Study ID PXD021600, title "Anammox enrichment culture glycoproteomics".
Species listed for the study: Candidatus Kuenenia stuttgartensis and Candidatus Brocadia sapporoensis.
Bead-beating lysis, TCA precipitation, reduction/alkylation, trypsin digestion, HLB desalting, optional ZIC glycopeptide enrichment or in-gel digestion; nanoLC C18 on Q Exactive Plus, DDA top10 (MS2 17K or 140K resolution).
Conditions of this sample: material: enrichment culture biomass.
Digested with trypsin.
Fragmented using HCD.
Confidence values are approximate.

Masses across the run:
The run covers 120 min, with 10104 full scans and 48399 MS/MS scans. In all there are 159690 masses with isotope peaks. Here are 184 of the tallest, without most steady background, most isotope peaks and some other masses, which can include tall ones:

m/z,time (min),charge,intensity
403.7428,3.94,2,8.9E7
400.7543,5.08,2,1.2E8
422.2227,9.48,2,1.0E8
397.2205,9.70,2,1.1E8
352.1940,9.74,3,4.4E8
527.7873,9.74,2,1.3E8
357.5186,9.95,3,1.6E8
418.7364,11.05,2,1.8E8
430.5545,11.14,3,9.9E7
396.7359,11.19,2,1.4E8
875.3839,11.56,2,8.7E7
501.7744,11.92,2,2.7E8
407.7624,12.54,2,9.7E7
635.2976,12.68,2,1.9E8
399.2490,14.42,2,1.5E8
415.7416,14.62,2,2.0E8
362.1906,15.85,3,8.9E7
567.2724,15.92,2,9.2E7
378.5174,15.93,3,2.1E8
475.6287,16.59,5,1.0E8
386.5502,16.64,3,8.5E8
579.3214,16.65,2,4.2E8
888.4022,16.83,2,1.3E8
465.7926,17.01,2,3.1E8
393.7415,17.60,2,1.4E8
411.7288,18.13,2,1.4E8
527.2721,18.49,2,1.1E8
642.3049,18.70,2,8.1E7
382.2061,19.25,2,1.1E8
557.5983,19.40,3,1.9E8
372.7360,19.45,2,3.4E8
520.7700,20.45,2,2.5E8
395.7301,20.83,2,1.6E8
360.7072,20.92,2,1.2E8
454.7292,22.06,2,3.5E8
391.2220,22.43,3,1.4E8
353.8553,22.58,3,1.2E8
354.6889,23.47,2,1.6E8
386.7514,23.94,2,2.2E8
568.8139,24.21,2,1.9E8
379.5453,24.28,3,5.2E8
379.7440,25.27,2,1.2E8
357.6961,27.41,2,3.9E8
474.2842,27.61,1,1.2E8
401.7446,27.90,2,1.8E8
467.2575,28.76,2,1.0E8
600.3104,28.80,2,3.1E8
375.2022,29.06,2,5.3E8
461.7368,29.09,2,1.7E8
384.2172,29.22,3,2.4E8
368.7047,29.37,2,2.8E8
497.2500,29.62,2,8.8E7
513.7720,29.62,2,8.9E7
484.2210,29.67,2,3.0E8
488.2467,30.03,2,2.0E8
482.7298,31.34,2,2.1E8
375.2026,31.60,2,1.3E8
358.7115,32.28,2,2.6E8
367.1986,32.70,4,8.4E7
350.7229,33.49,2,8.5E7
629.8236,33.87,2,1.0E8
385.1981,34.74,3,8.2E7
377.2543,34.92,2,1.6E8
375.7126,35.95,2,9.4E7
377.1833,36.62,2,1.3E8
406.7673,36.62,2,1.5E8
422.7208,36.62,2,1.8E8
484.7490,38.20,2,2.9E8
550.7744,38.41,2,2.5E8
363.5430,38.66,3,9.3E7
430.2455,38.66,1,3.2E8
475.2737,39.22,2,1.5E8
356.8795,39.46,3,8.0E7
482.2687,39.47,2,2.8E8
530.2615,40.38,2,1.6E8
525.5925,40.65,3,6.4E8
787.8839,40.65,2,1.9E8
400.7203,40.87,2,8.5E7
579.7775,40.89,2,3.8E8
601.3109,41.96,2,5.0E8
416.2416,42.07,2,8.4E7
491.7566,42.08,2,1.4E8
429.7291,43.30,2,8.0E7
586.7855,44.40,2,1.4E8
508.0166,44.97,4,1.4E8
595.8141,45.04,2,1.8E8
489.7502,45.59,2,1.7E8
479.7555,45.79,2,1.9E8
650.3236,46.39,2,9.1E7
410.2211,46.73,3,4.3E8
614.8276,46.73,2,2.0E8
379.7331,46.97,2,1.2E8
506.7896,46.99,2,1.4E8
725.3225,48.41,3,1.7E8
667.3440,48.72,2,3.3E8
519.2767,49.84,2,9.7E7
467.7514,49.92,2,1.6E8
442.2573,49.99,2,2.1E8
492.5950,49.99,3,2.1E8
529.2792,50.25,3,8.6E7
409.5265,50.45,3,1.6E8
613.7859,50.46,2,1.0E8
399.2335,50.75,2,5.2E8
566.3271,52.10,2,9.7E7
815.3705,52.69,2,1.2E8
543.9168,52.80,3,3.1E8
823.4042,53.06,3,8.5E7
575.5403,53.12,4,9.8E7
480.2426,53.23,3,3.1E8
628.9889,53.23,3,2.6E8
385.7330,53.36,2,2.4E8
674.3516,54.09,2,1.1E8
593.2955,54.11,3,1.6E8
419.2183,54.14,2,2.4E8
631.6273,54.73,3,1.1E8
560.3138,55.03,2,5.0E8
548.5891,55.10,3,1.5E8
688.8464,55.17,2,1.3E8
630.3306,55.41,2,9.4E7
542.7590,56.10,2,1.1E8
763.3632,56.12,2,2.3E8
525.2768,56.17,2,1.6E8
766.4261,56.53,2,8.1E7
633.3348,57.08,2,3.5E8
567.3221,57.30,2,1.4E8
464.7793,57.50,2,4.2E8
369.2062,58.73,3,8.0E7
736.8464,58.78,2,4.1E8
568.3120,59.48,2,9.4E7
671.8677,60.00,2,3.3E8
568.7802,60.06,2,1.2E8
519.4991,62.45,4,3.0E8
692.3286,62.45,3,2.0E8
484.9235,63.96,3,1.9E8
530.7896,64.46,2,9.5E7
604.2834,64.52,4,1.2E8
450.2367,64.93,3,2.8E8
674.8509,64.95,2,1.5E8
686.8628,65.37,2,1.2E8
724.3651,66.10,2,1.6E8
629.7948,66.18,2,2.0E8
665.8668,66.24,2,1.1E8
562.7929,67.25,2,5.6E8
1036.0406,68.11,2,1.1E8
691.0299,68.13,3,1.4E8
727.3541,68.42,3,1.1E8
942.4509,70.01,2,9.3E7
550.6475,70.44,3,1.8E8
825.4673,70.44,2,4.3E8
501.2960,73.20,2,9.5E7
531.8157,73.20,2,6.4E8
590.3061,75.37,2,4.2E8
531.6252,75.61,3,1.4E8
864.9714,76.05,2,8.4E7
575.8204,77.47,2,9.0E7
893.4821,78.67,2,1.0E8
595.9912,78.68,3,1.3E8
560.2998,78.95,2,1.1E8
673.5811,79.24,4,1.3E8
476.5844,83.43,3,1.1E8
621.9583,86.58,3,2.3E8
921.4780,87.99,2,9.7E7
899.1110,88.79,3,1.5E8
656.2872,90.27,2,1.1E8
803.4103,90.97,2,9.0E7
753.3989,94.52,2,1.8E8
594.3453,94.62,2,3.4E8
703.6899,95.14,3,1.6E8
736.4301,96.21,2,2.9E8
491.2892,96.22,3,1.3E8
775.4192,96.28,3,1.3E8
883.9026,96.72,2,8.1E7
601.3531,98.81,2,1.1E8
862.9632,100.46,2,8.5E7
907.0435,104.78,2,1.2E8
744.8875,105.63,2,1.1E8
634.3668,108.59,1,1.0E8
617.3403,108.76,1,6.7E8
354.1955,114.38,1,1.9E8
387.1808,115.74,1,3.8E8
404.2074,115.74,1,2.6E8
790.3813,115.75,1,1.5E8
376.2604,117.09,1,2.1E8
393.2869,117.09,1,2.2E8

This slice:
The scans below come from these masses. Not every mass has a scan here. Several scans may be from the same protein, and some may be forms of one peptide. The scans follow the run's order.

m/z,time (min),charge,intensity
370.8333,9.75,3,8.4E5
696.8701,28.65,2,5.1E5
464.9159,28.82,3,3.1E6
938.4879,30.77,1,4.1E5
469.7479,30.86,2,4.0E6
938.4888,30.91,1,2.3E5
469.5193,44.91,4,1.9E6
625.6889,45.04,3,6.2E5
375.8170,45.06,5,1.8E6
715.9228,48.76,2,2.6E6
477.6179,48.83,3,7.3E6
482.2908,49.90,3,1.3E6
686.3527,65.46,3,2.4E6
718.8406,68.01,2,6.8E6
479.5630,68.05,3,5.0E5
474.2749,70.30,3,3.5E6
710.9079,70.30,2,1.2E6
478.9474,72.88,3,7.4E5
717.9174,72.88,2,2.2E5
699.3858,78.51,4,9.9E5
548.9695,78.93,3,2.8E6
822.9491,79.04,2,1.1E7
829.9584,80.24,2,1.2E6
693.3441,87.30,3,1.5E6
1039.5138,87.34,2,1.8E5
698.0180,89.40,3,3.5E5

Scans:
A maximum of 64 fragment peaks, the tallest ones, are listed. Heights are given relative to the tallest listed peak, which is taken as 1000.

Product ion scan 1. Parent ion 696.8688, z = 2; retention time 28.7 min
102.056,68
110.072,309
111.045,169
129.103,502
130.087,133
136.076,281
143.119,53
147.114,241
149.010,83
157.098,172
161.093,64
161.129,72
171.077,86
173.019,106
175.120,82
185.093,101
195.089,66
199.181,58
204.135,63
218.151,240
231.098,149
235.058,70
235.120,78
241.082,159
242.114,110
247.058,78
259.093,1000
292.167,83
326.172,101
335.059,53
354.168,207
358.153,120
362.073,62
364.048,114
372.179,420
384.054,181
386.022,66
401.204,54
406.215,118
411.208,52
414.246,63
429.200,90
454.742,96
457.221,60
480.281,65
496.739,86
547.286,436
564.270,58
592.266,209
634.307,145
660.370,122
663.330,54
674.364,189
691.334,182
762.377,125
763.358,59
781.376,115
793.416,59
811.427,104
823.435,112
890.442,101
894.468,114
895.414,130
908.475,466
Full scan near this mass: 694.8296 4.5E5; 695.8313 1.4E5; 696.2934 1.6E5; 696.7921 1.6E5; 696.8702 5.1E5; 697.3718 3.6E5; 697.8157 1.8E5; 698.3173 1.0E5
Labelled peaks:
y1+: 147.114
y2+: 218.151
y4+: 480.281
y6+: 674.364
y7+: 811.427
y7++: 406.215
y8+: 908.475
y8++: 454.742
b2+: 259.093
b3+: 372.179
y1-H2O+: 129.103
y1-NH3+: 130.087
b2-H2O+: 241.082
b3-H2O+: 354.168
a1+: 102.056
a2+: 231.098
internal HG: 195.089
internal PH: 235.120
internal GHY: 358.153
internal PHGH: 429.200
internal GHYV: 457.221
internal PHGHY: 592.266
internal PHGHYV: 691.334
Imm-H: 110.072
Imm-Y: 136.076
Assignment: EELLPHGHYVAK [0.99]

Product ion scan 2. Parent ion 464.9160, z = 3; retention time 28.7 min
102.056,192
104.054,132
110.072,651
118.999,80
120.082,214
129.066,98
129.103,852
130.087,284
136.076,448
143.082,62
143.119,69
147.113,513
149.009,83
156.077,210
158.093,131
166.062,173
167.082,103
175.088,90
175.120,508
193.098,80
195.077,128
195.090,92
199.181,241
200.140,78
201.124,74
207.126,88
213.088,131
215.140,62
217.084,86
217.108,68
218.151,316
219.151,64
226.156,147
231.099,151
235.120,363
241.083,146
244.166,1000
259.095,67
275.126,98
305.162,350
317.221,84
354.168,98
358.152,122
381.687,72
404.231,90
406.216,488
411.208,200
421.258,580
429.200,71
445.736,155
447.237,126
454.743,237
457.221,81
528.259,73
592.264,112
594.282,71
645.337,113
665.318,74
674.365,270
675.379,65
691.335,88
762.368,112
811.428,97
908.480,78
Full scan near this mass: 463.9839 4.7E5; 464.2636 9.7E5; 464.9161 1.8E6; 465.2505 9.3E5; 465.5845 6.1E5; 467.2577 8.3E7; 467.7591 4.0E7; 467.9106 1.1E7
The same neutral mass as scan 1, in a different charge state and at about the same time. Shared peaks include scan 1's b2+, y1+, y2+, y6+, y7+, y7++, y8+ and y8++.
Labelled peaks:
y1+: 147.113
y2+: 218.151
y3+: 317.221
y6+: 674.365
y7+: 811.428
y7++: 406.216
y8+: 908.480
y8++: 454.743
b2+: 259.095
y1-H2O+: 129.103
y1-NH3+: 130.087
y2-H2O+: 200.140
y2-NH3+: 201.124
b2-H2O+: 241.083
b3-H2O+: 354.168
a1+: 102.056
a2+: 231.099
internal GHY: 358.152
internal PHGH: 429.200
internal GHYV: 457.221
internal PHGHY: 592.264
internal PHGHYV: 691.335
Imm-H: 110.072
Imm-Y: 136.076
Assignment: EELLPHGHYVAK [0.99]

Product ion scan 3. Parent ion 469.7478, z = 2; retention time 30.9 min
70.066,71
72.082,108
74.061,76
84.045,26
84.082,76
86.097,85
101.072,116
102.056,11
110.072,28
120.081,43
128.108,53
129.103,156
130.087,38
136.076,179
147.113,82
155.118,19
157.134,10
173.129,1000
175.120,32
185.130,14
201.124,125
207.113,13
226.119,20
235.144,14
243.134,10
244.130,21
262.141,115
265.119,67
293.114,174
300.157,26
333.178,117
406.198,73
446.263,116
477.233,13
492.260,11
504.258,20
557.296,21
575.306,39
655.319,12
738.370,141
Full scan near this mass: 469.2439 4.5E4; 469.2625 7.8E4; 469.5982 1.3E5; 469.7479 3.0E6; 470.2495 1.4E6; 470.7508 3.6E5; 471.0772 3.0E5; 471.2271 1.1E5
Labelled peaks:
y1+: 147.113
y2+: 262.141
y3+: 333.178
y4+: 446.263
y5+: 575.306
y6+: 738.370
b2+: 201.124
y1-H2O+: 129.103
y1-NH3+: 130.087
y2-H2O+: 244.130
y5-H2O+: 557.296
a1+: 74.061
a2+: 173.129
internal LA-CO: 157.134
internal LA: 185.130
internal EL: 243.134
internal YE-CO: 265.119
internal YE: 293.114
internal LAD: 300.157
internal YEL: 406.198
internal YELA: 477.233
Imm-V: 72.082
Imm-E-H2O: 84.045
Imm-K-NH3: 84.082
Imm-L/I: 86.097
Imm-E: 102.056
Imm-Y: 136.076
Assignment: TVYELADK [0.99]

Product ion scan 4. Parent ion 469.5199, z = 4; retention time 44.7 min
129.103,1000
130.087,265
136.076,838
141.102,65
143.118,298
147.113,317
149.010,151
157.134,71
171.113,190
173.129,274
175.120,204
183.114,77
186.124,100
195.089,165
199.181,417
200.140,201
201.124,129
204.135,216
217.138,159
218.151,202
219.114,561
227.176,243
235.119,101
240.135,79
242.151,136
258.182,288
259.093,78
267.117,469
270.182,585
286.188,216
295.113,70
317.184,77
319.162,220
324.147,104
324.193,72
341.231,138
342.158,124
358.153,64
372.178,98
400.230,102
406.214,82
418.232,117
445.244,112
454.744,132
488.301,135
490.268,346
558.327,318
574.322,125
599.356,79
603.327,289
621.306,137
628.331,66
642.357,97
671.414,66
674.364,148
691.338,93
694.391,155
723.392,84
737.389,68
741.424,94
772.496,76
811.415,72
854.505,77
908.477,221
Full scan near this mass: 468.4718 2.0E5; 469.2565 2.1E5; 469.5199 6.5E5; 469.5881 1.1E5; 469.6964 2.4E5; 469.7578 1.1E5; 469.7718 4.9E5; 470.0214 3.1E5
Relative to scan 2, the neutral mass is about 482.32 Da heavier. The peaks in common include scan 2's y1+, y2+, y6+, y7+, y7++, y8+ and y8++. Moved by the same mass: that scan's b2+ to 741.424 (b7+ here).
Labelled peaks:
y1+: 147.113
y2+: 218.151
y6+: 674.364
y7+: 811.415
y7++: 406.214
y8+: 908.477
y8++: 454.744
b2+: 171.113
b7+: 741.424
b8+: 854.505
y1-H2O+: 129.103
y1-NH3+: 130.087
y2-H2O+: 200.140
y2-NH3+: 201.124
b7-H2O+: 723.392
a2+: 143.118
internal GLA: 242.151
internal GHY: 358.153
internal EEL: 372.178
internal PHGHYV: 691.338
Imm-Y: 136.076
Assignment: LGLAKEELLPHGHYVAK [0.99]

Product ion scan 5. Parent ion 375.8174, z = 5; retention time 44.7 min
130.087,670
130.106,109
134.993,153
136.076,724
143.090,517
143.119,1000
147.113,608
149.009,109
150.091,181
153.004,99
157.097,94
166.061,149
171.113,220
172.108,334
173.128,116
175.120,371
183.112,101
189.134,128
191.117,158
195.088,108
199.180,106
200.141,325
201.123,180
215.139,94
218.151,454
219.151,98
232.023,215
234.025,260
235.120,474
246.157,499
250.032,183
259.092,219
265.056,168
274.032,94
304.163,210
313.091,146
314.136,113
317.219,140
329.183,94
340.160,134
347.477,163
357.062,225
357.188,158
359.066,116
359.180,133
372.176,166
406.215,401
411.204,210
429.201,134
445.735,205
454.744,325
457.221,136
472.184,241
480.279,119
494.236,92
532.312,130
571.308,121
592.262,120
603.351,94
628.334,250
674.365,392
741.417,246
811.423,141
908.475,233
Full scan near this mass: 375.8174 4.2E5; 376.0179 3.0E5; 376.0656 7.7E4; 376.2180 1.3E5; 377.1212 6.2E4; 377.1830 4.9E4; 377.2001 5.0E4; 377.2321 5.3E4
Same neutral mass as scan 4, at another charge and at about the same time. Recurring here: scan 4's b7+, y1+, y2+, y6+, y7+, y7++, y8+ and y8++.
Labelled peaks:
y1+: 147.113
y2+: 218.151
y3+: 317.219
y4+: 480.279
y6+: 674.365
y7+: 811.423
y7++: 406.215
y8+: 908.475
y8++: 454.744
b2+: 171.113
b7+: 741.417
y1-NH3+: 130.087
y2-H2O+: 200.141
y2-NH3+: 201.123
a2+: 143.119
internal AKE: 329.183
internal EEL: 372.176
internal PHGH: 429.201
internal GHYV: 457.221
internal PHGHY: 592.262
Imm-Y: 136.076
Assignment: LGLAKEELLPHGHYVAK [0.99]

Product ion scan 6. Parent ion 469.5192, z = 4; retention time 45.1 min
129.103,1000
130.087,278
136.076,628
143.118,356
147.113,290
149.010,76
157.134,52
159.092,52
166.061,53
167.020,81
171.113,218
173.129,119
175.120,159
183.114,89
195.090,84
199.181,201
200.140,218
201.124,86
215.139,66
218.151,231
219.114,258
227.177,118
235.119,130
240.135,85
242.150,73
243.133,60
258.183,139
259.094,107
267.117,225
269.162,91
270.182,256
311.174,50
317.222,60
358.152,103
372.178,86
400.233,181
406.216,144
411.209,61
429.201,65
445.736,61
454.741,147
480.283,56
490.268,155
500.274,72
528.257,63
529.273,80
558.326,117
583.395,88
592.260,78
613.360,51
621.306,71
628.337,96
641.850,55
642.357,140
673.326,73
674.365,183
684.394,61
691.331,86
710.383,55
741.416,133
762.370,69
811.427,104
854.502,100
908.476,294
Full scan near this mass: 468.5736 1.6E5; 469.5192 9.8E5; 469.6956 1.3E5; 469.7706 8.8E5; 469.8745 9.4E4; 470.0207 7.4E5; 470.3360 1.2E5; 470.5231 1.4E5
The same precursor as scan 4 and at about the same time. Shared peaks include that scan's b8+, y1+, y2+, y6+, y7+, y7++, y8+ and y8++.
Labelled peaks:
y1+: 147.113
y2+: 218.151
y3+: 317.222
y4+: 480.283
y6+: 674.365
y7+: 811.427
y7++: 406.216
y8+: 908.476
y8++: 454.741
b2+: 171.113
b7+: 741.416
b8+: 854.502
y1-H2O+: 129.103
y1-NH3+: 130.087
y2-H2O+: 200.140
y2-NH3+: 201.124
a2+: 143.118
internal GLA: 242.150
internal GHY: 358.152
internal EEL: 372.178
internal PHGH: 429.201
internal KEEL: 500.274
internal PHGHYV: 691.331
Imm-Y: 136.076
Assignment: LGLAKEELLPHGHYVAK [0.99]

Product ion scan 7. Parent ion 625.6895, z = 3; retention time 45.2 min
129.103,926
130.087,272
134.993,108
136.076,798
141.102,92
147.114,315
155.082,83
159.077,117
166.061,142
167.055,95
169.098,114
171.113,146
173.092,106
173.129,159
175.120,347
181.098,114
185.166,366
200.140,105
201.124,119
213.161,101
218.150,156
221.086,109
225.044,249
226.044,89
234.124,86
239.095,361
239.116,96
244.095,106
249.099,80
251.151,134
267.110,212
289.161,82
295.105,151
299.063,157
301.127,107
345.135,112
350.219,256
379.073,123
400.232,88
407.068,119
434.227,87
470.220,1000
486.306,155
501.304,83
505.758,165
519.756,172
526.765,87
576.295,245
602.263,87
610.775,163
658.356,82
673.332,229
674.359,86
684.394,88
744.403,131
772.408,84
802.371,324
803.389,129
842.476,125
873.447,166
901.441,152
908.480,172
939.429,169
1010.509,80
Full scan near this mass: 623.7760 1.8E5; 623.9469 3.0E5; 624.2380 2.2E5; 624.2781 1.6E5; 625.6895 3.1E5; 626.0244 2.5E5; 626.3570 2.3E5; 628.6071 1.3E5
The same neutral mass as scan 6, in a different charge state and at about the same time. The peaks in common include that scan's b2+, y1+, y2+, y6+ and y8+.
Labelled peaks:
y1+: 147.114
y2+: 218.150
y6+: 674.359
y8+: 908.480
b2+: 171.113
y1-H2O+: 129.103
y1-NH3+: 130.087
y2-H2O+: 200.140
y2-NH3+: 201.124
Imm-Y: 136.076
Assignment: LGLAKEELLPHGHYVAK [0.90]

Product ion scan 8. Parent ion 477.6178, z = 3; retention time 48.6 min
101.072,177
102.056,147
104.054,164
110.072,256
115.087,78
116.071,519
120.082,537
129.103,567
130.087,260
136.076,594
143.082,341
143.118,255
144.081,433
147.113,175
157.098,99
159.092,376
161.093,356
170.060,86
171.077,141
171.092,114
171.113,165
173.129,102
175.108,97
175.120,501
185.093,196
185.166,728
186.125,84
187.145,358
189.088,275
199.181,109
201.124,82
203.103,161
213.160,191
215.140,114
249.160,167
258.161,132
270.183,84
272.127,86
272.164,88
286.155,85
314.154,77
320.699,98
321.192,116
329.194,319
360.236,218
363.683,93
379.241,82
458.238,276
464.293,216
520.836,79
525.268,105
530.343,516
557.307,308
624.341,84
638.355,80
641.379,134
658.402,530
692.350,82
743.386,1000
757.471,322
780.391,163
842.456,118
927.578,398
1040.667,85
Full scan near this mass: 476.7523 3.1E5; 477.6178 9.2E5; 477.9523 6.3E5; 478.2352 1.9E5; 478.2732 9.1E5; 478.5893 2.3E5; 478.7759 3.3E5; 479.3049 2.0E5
Labelled peaks:
y1+: 175.120
y3+: 360.236
y5+: 530.343
y6+: 658.402
y7+: 757.471
y7++: 379.241
y9+: 927.578
y9++: 464.293
y10+: 1040.667
y10++: 520.836
b2+: 189.088
y6-NH3+: 641.379
y6-NH3++: 321.192
b2-H2O+: 171.077
b3-H2O+: 272.127
a2+: 161.093
internal GLV: 270.183
internal TIG: 272.164
Imm-Q: 101.072
Assignment: STTTIGLVQGLGKR [0.99]
Likely co-fragmented peptide: IVWVEGPR [z=2] - b2+ 213.160, y3+ 329.194, y4+ 458.238, y5+ 557.307, y6+ 743.386, y7+ 842.456

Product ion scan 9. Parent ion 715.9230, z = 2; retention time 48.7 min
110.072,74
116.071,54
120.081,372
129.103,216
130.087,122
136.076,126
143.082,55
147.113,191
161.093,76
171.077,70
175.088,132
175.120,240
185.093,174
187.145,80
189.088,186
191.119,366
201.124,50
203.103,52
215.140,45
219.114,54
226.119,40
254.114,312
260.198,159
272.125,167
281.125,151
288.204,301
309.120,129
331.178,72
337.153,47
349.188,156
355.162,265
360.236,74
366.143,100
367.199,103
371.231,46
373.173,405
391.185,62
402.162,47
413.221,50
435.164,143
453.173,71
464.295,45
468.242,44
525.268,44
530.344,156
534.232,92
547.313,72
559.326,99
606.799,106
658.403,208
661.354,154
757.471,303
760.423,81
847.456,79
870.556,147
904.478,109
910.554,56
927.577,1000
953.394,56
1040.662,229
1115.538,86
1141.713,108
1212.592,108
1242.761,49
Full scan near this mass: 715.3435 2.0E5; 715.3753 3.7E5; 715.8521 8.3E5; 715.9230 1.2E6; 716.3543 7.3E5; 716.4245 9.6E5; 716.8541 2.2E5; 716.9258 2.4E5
Same neutral mass as scan 8, in a different charge state and at about the same time. Recurring here: scan 8's y1+, y3+, y5+, y6+, y7+, y9+, y9++ and y10+.
Labelled peaks:
y1+: 175.120
y3+: 360.236
y5+: 530.344
y6+: 658.403
y7+: 757.471
y8+: 870.556
y9+: 927.577
y9++: 464.295
y10+: 1040.662
y11+: 1141.713
y12+: 1242.761
b2+: 189.088
b4+: 391.185
y9-NH3+: 910.554
b2-H2O+: 171.077
b3-H2O+: 272.125
b4-H2O+: 373.173
a2+: 161.093
Assignment: STTTIGLVQGLGKR [0.99]

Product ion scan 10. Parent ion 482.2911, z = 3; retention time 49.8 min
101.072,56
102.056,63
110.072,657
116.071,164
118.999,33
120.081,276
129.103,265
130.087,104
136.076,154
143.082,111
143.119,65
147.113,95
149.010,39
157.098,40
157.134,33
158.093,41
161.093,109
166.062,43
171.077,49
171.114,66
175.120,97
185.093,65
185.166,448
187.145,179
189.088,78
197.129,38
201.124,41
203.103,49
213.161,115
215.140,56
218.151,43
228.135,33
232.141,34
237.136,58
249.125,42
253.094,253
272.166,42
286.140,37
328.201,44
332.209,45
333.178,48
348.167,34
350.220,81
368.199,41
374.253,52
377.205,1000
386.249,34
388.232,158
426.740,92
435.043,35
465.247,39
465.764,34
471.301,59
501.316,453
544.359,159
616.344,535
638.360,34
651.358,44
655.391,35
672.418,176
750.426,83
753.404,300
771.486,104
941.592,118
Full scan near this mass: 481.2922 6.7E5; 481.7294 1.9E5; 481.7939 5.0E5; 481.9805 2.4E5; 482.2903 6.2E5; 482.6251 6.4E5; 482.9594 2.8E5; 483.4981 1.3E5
Labelled peaks:
y1+: 175.120
y3+: 374.253
y5+: 544.359
y6+: 672.418
y7+: 771.486
y7++: 386.249
y9+: 941.592
y9++: 471.301
b2+: 189.088
y1-NH3+: 158.093
y6-NH3+: 655.391
y6-NH3++: 328.201
b2-H2O+: 171.077
a2+: 161.093
Imm-Q: 101.072
Assignment: STTTIGLVQGLGK(+14.02)R [0.40]

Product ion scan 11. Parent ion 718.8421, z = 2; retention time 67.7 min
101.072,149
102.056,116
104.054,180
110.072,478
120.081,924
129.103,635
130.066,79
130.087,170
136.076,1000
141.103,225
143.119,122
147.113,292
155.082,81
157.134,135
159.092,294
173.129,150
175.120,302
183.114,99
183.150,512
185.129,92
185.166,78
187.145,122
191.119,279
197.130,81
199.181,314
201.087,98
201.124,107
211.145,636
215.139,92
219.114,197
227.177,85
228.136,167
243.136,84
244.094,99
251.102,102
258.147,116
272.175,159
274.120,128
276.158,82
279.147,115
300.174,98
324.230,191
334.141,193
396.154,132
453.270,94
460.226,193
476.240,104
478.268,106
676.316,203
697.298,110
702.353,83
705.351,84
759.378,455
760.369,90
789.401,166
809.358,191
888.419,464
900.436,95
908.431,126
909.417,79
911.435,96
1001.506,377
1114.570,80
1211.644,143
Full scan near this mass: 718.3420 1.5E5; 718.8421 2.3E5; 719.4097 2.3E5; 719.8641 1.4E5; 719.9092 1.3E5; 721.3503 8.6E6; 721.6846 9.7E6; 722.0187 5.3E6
Labelled peaks:
y1+: 147.113
y2+: 276.158
y4+: 476.240
y6+: 676.316
y7+: 789.401
b2+: 219.114
b3+: 334.141
y1-H2O+: 129.103
y1-NH3+: 130.087
y2-H2O+: 258.147
y8-NH3+: 900.436
a2+: 191.119
Imm-Q: 101.072
Imm-E: 102.056
Imm-F: 120.081
Imm-W: 159.092
Assignment: FADWQIAEEAEK [0.99]
Likely co-fragmented peptide: LLPLIEGGVQEGGR [z=2] - y1+ 175.120, b2+ 227.177, b3+ 324.230, y7+ 702.353, y8+ 759.378, y9+ 888.419, y10+ 1001.506, y12+ 1211.644

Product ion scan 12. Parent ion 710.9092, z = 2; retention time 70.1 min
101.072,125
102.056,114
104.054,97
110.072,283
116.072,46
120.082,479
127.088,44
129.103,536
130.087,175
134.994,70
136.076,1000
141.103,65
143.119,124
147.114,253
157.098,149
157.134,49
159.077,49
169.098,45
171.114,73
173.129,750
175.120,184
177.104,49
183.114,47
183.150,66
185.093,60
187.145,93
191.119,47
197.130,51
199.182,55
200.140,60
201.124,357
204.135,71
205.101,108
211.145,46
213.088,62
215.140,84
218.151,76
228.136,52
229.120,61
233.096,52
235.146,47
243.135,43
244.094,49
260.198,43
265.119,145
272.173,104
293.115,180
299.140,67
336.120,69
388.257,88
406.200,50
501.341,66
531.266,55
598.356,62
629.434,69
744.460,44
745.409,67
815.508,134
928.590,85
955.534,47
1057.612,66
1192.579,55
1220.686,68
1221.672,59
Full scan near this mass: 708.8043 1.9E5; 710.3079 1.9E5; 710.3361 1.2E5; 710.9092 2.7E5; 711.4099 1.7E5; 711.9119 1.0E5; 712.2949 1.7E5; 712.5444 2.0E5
Against scan 3, this peptide measures about 482.32 Da heavier. The peaks in common include that scan's b2+ and y1+. Shifted by that mass: scan 3's y2+ to 744.460 (y7+ here), y3+ to 815.508 (y8+ here), y4+ to 928.590 (y9+ here), y5+ to 1057.612 (y10+ here), y6+ to 1220.686 (y11+ here).
Labelled peaks:
y1+: 147.114
y2+: 218.151
y4+: 388.257
y5+: 501.341
y6+: 629.434
y7+: 744.460
y8+: 815.508
y9+: 928.590
y10+: 1057.612
y11+: 1220.686
b2+: 201.124
y1-H2O+: 129.103
y1-NH3+: 130.087
y2-H2O+: 200.140
b2-H2O+: 183.114
a2+: 173.129
internal LG-CO: 143.119
internal LG: 171.114
internal EL-CO: 215.140
internal EL: 243.135
internal YE-CO: 265.119
internal YE: 293.115
internal YEL: 406.200
Imm-E: 102.056
Imm-Y: 136.076
Assignment: TVYELADKLGLAK [0.99]

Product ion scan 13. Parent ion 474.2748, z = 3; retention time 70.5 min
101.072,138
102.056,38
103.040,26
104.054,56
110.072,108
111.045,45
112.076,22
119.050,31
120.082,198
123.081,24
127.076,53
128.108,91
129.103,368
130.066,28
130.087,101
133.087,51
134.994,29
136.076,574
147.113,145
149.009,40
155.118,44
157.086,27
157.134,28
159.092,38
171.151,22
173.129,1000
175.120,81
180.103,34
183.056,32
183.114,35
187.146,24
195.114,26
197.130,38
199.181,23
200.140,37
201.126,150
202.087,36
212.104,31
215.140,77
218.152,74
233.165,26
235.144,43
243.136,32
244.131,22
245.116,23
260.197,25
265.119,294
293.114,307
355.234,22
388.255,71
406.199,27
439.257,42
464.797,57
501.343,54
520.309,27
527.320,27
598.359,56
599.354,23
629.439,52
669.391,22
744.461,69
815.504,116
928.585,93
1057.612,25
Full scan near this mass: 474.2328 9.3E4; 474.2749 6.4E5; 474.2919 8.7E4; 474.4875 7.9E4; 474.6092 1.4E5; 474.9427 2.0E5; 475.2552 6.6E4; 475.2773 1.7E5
The same neutral mass as scan 12, at another charge and at about the same time. The peaks in common include that scan's y1+, y2+, y4+, y5+, y6+, y7+, y8+ and y9+.
Labelled peaks:
y1+: 147.113
y2+: 218.152
y4+: 388.255
y5+: 501.343
y6+: 629.439
y7+: 744.461
y8+: 815.504
y9+: 928.585
y9++: 464.797
b2+: 201.126
y1-H2O+: 129.103
y1-NH3+: 130.087
y2-H2O+: 200.140
y10-H2O++: 520.309
b2-H2O+: 183.114
a2+: 173.129
internal EL-CO: 215.140
internal EL: 243.136
internal DK: 244.131
internal YE-CO: 265.119
internal YE: 293.114
internal LGLA: 355.234
internal YEL: 406.199
Imm-E: 102.056
Imm-Y: 136.076
Assignment: TVYELADKLGLAK [0.99]

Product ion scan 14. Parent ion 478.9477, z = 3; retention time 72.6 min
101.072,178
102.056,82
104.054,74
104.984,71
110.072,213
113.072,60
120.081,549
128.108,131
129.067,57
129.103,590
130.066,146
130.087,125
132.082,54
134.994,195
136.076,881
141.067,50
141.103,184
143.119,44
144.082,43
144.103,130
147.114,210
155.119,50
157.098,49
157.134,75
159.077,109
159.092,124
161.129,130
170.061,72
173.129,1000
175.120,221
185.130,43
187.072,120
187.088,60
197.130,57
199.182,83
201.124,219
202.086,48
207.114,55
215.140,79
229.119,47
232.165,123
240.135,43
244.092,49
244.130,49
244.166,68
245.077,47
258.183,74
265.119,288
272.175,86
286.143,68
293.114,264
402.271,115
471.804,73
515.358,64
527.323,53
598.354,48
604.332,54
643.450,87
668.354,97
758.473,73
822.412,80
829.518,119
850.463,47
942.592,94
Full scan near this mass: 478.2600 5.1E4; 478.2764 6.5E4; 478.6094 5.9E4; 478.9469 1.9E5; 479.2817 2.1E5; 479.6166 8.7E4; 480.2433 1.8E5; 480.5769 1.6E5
Labelled peaks: no ion series assigned
Assignment: no peptide assigned

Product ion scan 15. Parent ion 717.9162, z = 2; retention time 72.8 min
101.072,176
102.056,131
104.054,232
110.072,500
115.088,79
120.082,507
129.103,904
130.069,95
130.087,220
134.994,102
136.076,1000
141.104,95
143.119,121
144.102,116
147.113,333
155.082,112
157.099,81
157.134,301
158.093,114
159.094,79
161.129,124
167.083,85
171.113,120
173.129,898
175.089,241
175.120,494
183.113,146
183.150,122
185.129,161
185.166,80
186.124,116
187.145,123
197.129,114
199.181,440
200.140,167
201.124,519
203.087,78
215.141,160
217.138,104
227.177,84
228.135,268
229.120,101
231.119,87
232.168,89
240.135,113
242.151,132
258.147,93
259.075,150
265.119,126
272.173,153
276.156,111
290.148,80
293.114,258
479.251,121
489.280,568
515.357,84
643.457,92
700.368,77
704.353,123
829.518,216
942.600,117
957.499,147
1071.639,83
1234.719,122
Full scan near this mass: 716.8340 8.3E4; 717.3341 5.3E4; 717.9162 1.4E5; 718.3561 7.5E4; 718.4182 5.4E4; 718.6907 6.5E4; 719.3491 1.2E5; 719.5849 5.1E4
Labelled peaks: no ion series assigned
Assignment: not identified

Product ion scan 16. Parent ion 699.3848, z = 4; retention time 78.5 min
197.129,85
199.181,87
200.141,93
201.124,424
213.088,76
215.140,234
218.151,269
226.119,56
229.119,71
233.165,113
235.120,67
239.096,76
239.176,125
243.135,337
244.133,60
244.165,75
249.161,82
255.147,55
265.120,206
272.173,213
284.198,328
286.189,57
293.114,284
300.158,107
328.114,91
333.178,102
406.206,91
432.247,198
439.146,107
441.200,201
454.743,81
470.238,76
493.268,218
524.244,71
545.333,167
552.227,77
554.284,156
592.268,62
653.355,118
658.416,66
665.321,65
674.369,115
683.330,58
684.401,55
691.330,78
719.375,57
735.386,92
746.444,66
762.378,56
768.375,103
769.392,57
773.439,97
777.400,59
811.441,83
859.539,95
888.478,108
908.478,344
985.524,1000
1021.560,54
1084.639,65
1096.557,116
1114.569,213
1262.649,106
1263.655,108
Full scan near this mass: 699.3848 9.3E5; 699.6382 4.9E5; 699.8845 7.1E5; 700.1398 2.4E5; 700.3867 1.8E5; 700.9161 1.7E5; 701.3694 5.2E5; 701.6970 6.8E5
Compared with scan 5, this peptide measures about 919.46 Da heavier. The peaks in common include that scan's y2+, y6+, y8+ and y8++.
Labelled peaks:
y2+: 218.151
y6+: 674.369
y8+: 908.478
y8++: 454.743
y9+: 1021.560
b2+: 201.124
y2-H2O+: 200.141
Assignment: TVYELADKLGLAKEELLPHGHYVAK [0.60]

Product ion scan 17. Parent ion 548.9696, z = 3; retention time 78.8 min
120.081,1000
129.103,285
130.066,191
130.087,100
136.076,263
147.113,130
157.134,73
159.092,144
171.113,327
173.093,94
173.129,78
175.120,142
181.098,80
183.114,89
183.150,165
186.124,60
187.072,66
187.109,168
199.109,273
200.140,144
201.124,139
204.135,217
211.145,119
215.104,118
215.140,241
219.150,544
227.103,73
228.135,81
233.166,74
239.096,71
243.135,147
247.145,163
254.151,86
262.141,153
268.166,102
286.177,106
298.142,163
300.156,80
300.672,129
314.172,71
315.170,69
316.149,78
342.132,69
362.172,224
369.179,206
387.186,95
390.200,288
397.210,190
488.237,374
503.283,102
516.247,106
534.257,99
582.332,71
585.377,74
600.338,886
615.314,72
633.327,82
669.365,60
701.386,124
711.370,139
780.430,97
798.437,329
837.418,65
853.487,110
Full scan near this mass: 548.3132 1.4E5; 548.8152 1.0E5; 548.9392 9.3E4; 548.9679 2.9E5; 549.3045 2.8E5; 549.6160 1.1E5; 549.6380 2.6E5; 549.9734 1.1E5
Labelled peaks:
y1+: 147.113
y2+: 204.135
y4+: 390.200
y5+: 503.283
y6+: 600.338
y6++: 300.672
y7+: 701.386
y8+: 798.437
b2+: 247.145
b3+: 362.172
b6+: 633.327
y1-H2O+: 129.103
y1-NH3+: 130.087
y2-H2O+: 186.124
y2-NH3+: 187.109
y3-H2O+: 315.170
y3-NH3+: 316.149
y6-H2O+: 582.332
y8-H2O+: 780.430
b6-H2O+: 615.314
a2+: 219.150
internal LG: 171.113
internal TA: 173.093
internal VT-CO: 173.129
internal TP-H2O: 181.098
internal VT-H2O: 183.114
internal PL-CO: 183.150
internal GE: 187.072
internal TP: 199.109
internal VT: 201.124
internal PL: 211.145
internal VD: 215.104
internal IT: 215.140
internal PLG: 268.166
internal TAI: 286.177
internal TPT: 300.156
internal VDV: 314.172
internal DVTA: 387.186
internal TPTP: 397.210
Imm-F: 120.081
Assignment: FVDVTAITPTPLGEGK [0.99]

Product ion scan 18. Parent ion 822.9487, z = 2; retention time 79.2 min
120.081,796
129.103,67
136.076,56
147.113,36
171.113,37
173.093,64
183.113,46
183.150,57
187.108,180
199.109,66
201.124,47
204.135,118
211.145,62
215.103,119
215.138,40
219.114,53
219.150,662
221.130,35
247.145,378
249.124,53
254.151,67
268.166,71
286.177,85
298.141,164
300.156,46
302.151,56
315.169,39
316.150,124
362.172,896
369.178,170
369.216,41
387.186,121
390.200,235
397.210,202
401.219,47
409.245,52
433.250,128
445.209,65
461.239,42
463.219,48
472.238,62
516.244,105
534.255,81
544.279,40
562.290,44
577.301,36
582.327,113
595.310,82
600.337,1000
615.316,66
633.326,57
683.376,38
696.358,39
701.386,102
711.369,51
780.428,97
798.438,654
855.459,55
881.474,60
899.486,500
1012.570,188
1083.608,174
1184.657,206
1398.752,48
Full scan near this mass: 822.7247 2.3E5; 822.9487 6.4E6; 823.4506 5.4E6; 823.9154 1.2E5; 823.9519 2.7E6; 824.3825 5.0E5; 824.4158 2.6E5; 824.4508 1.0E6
Same neutral mass as scan 17, in a different charge state and at about the same time. Recurring here: scan 17's b3+, b6+, y1+, y2+, y4+, y6+, y7+ and y8+.
Labelled peaks:
y1+: 147.113
y2+: 204.135
y4+: 390.200
y6+: 600.337
y7+: 701.386
y8+: 798.438
y9+: 899.486
y10+: 1012.570
y11+: 1083.608
y12+: 1184.657
y14+: 1398.752
b2+: 247.145
b3+: 362.172
b4+: 461.239
b5+: 562.290
b6+: 633.326
y1-H2O+: 129.103
y2-NH3+: 187.108
y3-H2O+: 315.169
y3-NH3+: 316.150
y6-H2O+: 582.327
y7-H2O+: 683.376
y8-H2O+: 780.428
y9-H2O+: 881.474
b5-H2O+: 544.279
b6-H2O+: 615.316
a2+: 219.150
internal LG: 171.113
internal TA: 173.093
internal VT-H2O: 183.113
internal PL-CO: 183.150
internal TP: 199.109
internal VT: 201.124
internal PL: 211.145
internal VD: 215.103
internal IT: 215.138
internal PLG: 268.166
internal TAI: 286.177
internal TPT: 300.156
internal TPLG: 369.216
internal DVTA: 387.186
internal TPTP: 397.210
internal PTPL: 409.245
internal PTPLGE: 595.310
Imm-F: 120.081
Assignment: FVDVTAITPTPLGEGK [0.99]

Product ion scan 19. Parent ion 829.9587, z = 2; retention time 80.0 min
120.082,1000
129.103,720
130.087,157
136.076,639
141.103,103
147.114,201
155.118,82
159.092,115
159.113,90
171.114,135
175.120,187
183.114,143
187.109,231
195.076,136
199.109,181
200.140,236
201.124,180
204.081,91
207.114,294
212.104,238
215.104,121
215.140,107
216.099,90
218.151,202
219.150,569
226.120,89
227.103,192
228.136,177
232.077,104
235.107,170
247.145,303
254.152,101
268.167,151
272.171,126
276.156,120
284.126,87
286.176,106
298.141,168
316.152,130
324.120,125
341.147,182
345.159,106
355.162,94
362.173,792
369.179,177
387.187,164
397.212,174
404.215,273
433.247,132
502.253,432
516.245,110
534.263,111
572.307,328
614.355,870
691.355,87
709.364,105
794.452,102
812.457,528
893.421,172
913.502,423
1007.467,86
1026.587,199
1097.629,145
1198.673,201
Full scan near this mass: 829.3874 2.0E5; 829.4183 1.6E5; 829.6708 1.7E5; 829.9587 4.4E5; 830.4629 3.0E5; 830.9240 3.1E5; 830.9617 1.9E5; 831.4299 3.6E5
Labelled peaks: no ion series assigned
Assignment: no confident match

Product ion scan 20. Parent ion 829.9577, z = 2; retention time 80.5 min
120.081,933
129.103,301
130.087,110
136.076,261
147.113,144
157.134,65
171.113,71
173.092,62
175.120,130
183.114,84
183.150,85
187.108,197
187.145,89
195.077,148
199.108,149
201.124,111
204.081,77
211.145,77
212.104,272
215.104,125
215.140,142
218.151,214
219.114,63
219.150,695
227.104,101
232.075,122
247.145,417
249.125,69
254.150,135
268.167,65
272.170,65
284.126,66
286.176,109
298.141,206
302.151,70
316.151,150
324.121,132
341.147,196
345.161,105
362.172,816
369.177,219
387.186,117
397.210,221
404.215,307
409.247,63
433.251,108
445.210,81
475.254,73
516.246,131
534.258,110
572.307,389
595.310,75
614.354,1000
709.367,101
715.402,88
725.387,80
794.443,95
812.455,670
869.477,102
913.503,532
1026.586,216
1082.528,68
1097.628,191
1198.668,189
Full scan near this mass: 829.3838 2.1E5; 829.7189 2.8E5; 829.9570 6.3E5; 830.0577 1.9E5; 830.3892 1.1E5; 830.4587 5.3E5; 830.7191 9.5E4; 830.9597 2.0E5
Labelled peaks:
y1+: 147.113
y4+: 404.215
y6+: 614.354
y7+: 715.402
y8+: 812.455
y9+: 913.503
y10+: 1026.586
y11+: 1097.628
y12+: 1198.668
b2+: 247.145
b3+: 362.172
y1-H2O+: 129.103
y1-NH3+: 130.087
y2-NH3+: 187.108
y4-NH3+: 387.186
y8-H2O+: 794.443
a2+: 219.150
internal LG: 171.113
internal TA: 173.092
internal VT-H2O: 183.114
internal PL-CO: 183.150
internal IT-CO: 187.145
internal TP: 199.108
internal VT: 201.124
internal PL: 211.145
internal VD: 215.104
internal IT: 215.140
internal PLG: 268.167
internal TAI: 286.176
internal DVT-H2O: 298.141
internal DVT: 316.151
internal TPTP: 397.210
internal PTPL: 409.247
Imm-F: 120.081
Assignment: FVDVTAITPTPLGE(+14.02)GK [0.40]

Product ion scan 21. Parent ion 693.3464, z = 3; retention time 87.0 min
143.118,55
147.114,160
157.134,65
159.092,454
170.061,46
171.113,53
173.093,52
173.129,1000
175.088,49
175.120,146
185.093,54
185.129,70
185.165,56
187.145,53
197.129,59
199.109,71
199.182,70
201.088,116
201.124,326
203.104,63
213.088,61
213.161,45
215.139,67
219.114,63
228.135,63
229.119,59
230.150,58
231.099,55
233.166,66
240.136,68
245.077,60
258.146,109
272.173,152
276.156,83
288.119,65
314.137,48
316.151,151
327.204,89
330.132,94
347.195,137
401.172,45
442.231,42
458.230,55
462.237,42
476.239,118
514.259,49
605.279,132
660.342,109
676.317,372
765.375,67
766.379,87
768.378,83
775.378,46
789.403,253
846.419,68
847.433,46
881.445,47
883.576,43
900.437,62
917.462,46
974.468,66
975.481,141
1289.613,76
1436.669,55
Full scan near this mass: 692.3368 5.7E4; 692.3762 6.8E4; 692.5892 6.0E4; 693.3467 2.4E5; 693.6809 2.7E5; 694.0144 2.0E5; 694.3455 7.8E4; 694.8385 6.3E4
Against scan 11, the neutral mass is about 641.35 Da heavier. The peaks in common include that scan's y1+, y2+, y4+ and y6+. Moved by the same mass: scan 11's b3+ to 975.481 (b9+ here).
Labelled peaks:
y1+: 147.114
y2+: 276.156
y3+: 347.195
y4+: 476.239
y5+: 605.279
y6+: 676.317
y8+: 917.462
y12+: 1436.669
b2+: 201.124
b3+: 316.151
b5+: 514.259
b9+: 975.481
b11+: 1289.613
y2-H2O+: 258.146
y4-H2O+: 458.230
y8-NH3+: 900.437
a2+: 173.129
internal IA-CO: 157.134
internal PT-CO: 171.113
internal AE-CO: 173.093
internal DP-CO: 185.093
internal IA: 185.129
internal PT: 199.109
internal AE: 201.088
internal DP: 213.088
internal FA: 219.114
internal LD: 229.119
internal TK: 230.150
internal DPT: 314.137
internal PTK: 327.204
internal AEE: 330.132
internal DPTK: 442.231
internal KFAD: 462.237
internal PTKFAD: 660.342
Imm-W: 159.092
Assignment: SLDPTKFADWQIAEEAEK [0.99]

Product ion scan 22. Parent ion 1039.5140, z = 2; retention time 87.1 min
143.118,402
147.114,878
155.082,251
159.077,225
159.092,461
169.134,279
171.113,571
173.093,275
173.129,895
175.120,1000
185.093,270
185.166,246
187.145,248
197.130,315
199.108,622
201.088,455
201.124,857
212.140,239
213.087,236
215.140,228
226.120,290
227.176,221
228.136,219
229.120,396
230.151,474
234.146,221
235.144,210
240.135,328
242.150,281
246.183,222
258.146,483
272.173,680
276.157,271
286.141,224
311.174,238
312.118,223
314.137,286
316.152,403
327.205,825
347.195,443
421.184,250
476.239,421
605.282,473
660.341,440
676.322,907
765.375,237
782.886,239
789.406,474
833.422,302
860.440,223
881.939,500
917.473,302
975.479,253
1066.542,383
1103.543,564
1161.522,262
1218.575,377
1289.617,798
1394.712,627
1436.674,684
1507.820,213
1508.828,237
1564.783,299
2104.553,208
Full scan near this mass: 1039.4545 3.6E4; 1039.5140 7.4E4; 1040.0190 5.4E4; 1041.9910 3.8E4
The same neutral mass as scan 21, in a different charge state and at about the same time. Recurring here: that scan's y1+, y2+, y3+, y4+, y5+, y6+, y8+ and y12+.
Labelled peaks:
y1+: 147.114
y2+: 276.157
y3+: 347.195
y4+: 476.239
y5+: 605.282
y6+: 676.322
y8+: 917.473
y9+: 1103.543
y10+: 1218.575
y12+: 1436.674
y13+: 1564.783
y13++: 782.886
y14++: 833.422
y15++: 881.939
b2+: 201.124
b3+: 316.152
b7+: 789.406
b8+: 860.440
b9+: 975.479
b11+: 1289.617
y2-H2O+: 258.146
a2+: 173.129
internal PT-CO: 171.113
internal AE-CO: 173.093
internal DP-CO: 185.093
internal PT: 199.108
internal AE: 201.088
internal TK-H2O: 212.140
internal DP: 213.087
internal LD: 229.120
internal TK: 230.151
internal QI: 242.150
internal DPT: 314.137
internal PTK: 327.205
internal PTKFAD: 660.341
Imm-W: 159.092
Assignment: SLDPTKFADWQIAEEAEK [0.99]

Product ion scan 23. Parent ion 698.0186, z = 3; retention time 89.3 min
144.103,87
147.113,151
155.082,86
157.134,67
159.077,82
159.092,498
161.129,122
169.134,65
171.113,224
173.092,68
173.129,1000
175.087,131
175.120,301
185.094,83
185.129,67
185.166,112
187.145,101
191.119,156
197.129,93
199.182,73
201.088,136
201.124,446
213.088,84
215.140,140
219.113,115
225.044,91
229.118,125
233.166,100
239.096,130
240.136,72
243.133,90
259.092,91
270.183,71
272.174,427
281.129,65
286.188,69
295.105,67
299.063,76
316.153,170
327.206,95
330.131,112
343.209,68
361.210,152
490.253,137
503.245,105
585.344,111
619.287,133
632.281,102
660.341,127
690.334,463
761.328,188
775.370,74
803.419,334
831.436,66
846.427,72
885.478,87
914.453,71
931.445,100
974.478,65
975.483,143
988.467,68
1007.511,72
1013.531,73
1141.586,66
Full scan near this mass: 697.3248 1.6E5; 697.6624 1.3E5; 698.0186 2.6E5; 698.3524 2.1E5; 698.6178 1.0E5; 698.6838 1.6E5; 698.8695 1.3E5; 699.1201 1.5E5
Against scan 21, this peptide measures about 14.02 Da heavier. The peaks in common include that scan's b2+, b3+, b9+ and y1+. Moved by the same mass: that scan's y3+ to 361.210, y4+ to 490.253, y6+ to 690.334.
Labelled peaks:
y1+: 147.113
y3+: 361.210
y4+: 490.253
y6+: 690.334
y7+: 803.419
b2+: 201.124
b3+: 316.153
b9+: 975.483
y8-NH3+: 914.453
a2+: 173.129
internal IA-CO: 157.134
internal AE-CO: 173.092
internal DP-CO: 185.094
internal IA: 185.129
internal FA-CO: 191.119
internal AE: 201.088
internal DP: 213.088
internal FA: 219.113
internal LD: 229.118
internal EE: 259.092
internal PTK: 327.206
internal AEE: 330.131
internal PTKFAD: 660.341
Imm-W: 159.092
Assignment: SLDPTKFADWQIAEEAE(+14.02)K [0.65]; SLDPTKFADWQIAEEAEK(+14.02) [0.25]
The doubt is over which residue is modified.

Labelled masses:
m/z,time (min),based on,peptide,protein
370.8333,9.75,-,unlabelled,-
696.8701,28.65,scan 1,EELLPHGHYVAK,ftsH
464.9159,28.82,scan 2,EELLPHGHYVAK,ftsH
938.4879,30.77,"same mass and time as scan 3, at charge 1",TVYELADK,ftsH
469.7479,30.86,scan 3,TVYELADK,ftsH
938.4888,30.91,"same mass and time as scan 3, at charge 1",TVYELADK,ftsH
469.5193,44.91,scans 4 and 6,LGLAKEELLPHGHYVAK,ftsH
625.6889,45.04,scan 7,LGLAKEELLPHGHYVAK,ftsH
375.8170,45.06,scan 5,LGLAKEELLPHGHYVAK,ftsH
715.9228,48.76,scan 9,STTTIGLVQGLGKR,ftsH
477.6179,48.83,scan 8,STTTIGLVQGLGKR,ftsH
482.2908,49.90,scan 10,STTTIGLVQGLGK(+14.02)R (only a guess),"ftsH, if the peptide is right"
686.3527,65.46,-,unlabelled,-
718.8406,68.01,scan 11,FADWQIAEEAEK,ftsH
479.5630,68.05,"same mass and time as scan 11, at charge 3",FADWQIAEEAEK,ftsH
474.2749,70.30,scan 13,TVYELADKLGLAK,ftsH
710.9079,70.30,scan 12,TVYELADKLGLAK,ftsH
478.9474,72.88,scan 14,unlabelled,-
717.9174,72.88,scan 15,unlabelled,-
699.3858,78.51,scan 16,TVYELADKLGLAKEELLPHGHYVAK (uncertain),"ftsH, if the peptide is right"
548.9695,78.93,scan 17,FVDVTAITPTPLGEGK,ftsH
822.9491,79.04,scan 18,FVDVTAITPTPLGEGK,ftsH
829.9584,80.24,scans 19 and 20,FVDVTAITPTPLGE(+14.02)GK (only a guess),"ftsH, if the peptide is right"
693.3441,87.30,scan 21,SLDPTKFADWQIAEEAEK,ftsH
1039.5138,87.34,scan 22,SLDPTKFADWQIAEEAEK,ftsH
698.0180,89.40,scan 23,SLDPTKFADWQIAEEAE(+14.02)K (site uncertain),ftsH

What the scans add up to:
- Scans 1, 2, 3, 4, 5, 6, 7, 8, 9, 11, 12, 13, 17, 18, 21, 22 and 23: 8 peptides of Formate--tetrahydrofolate ligase (ftsH, Q1PUK7, Kuenenia stuttgartiensis). These scans cover residues 2-19, 23-47 and 65-94 of its 587 residues. Scans 10, 16 and 20 may belong here too.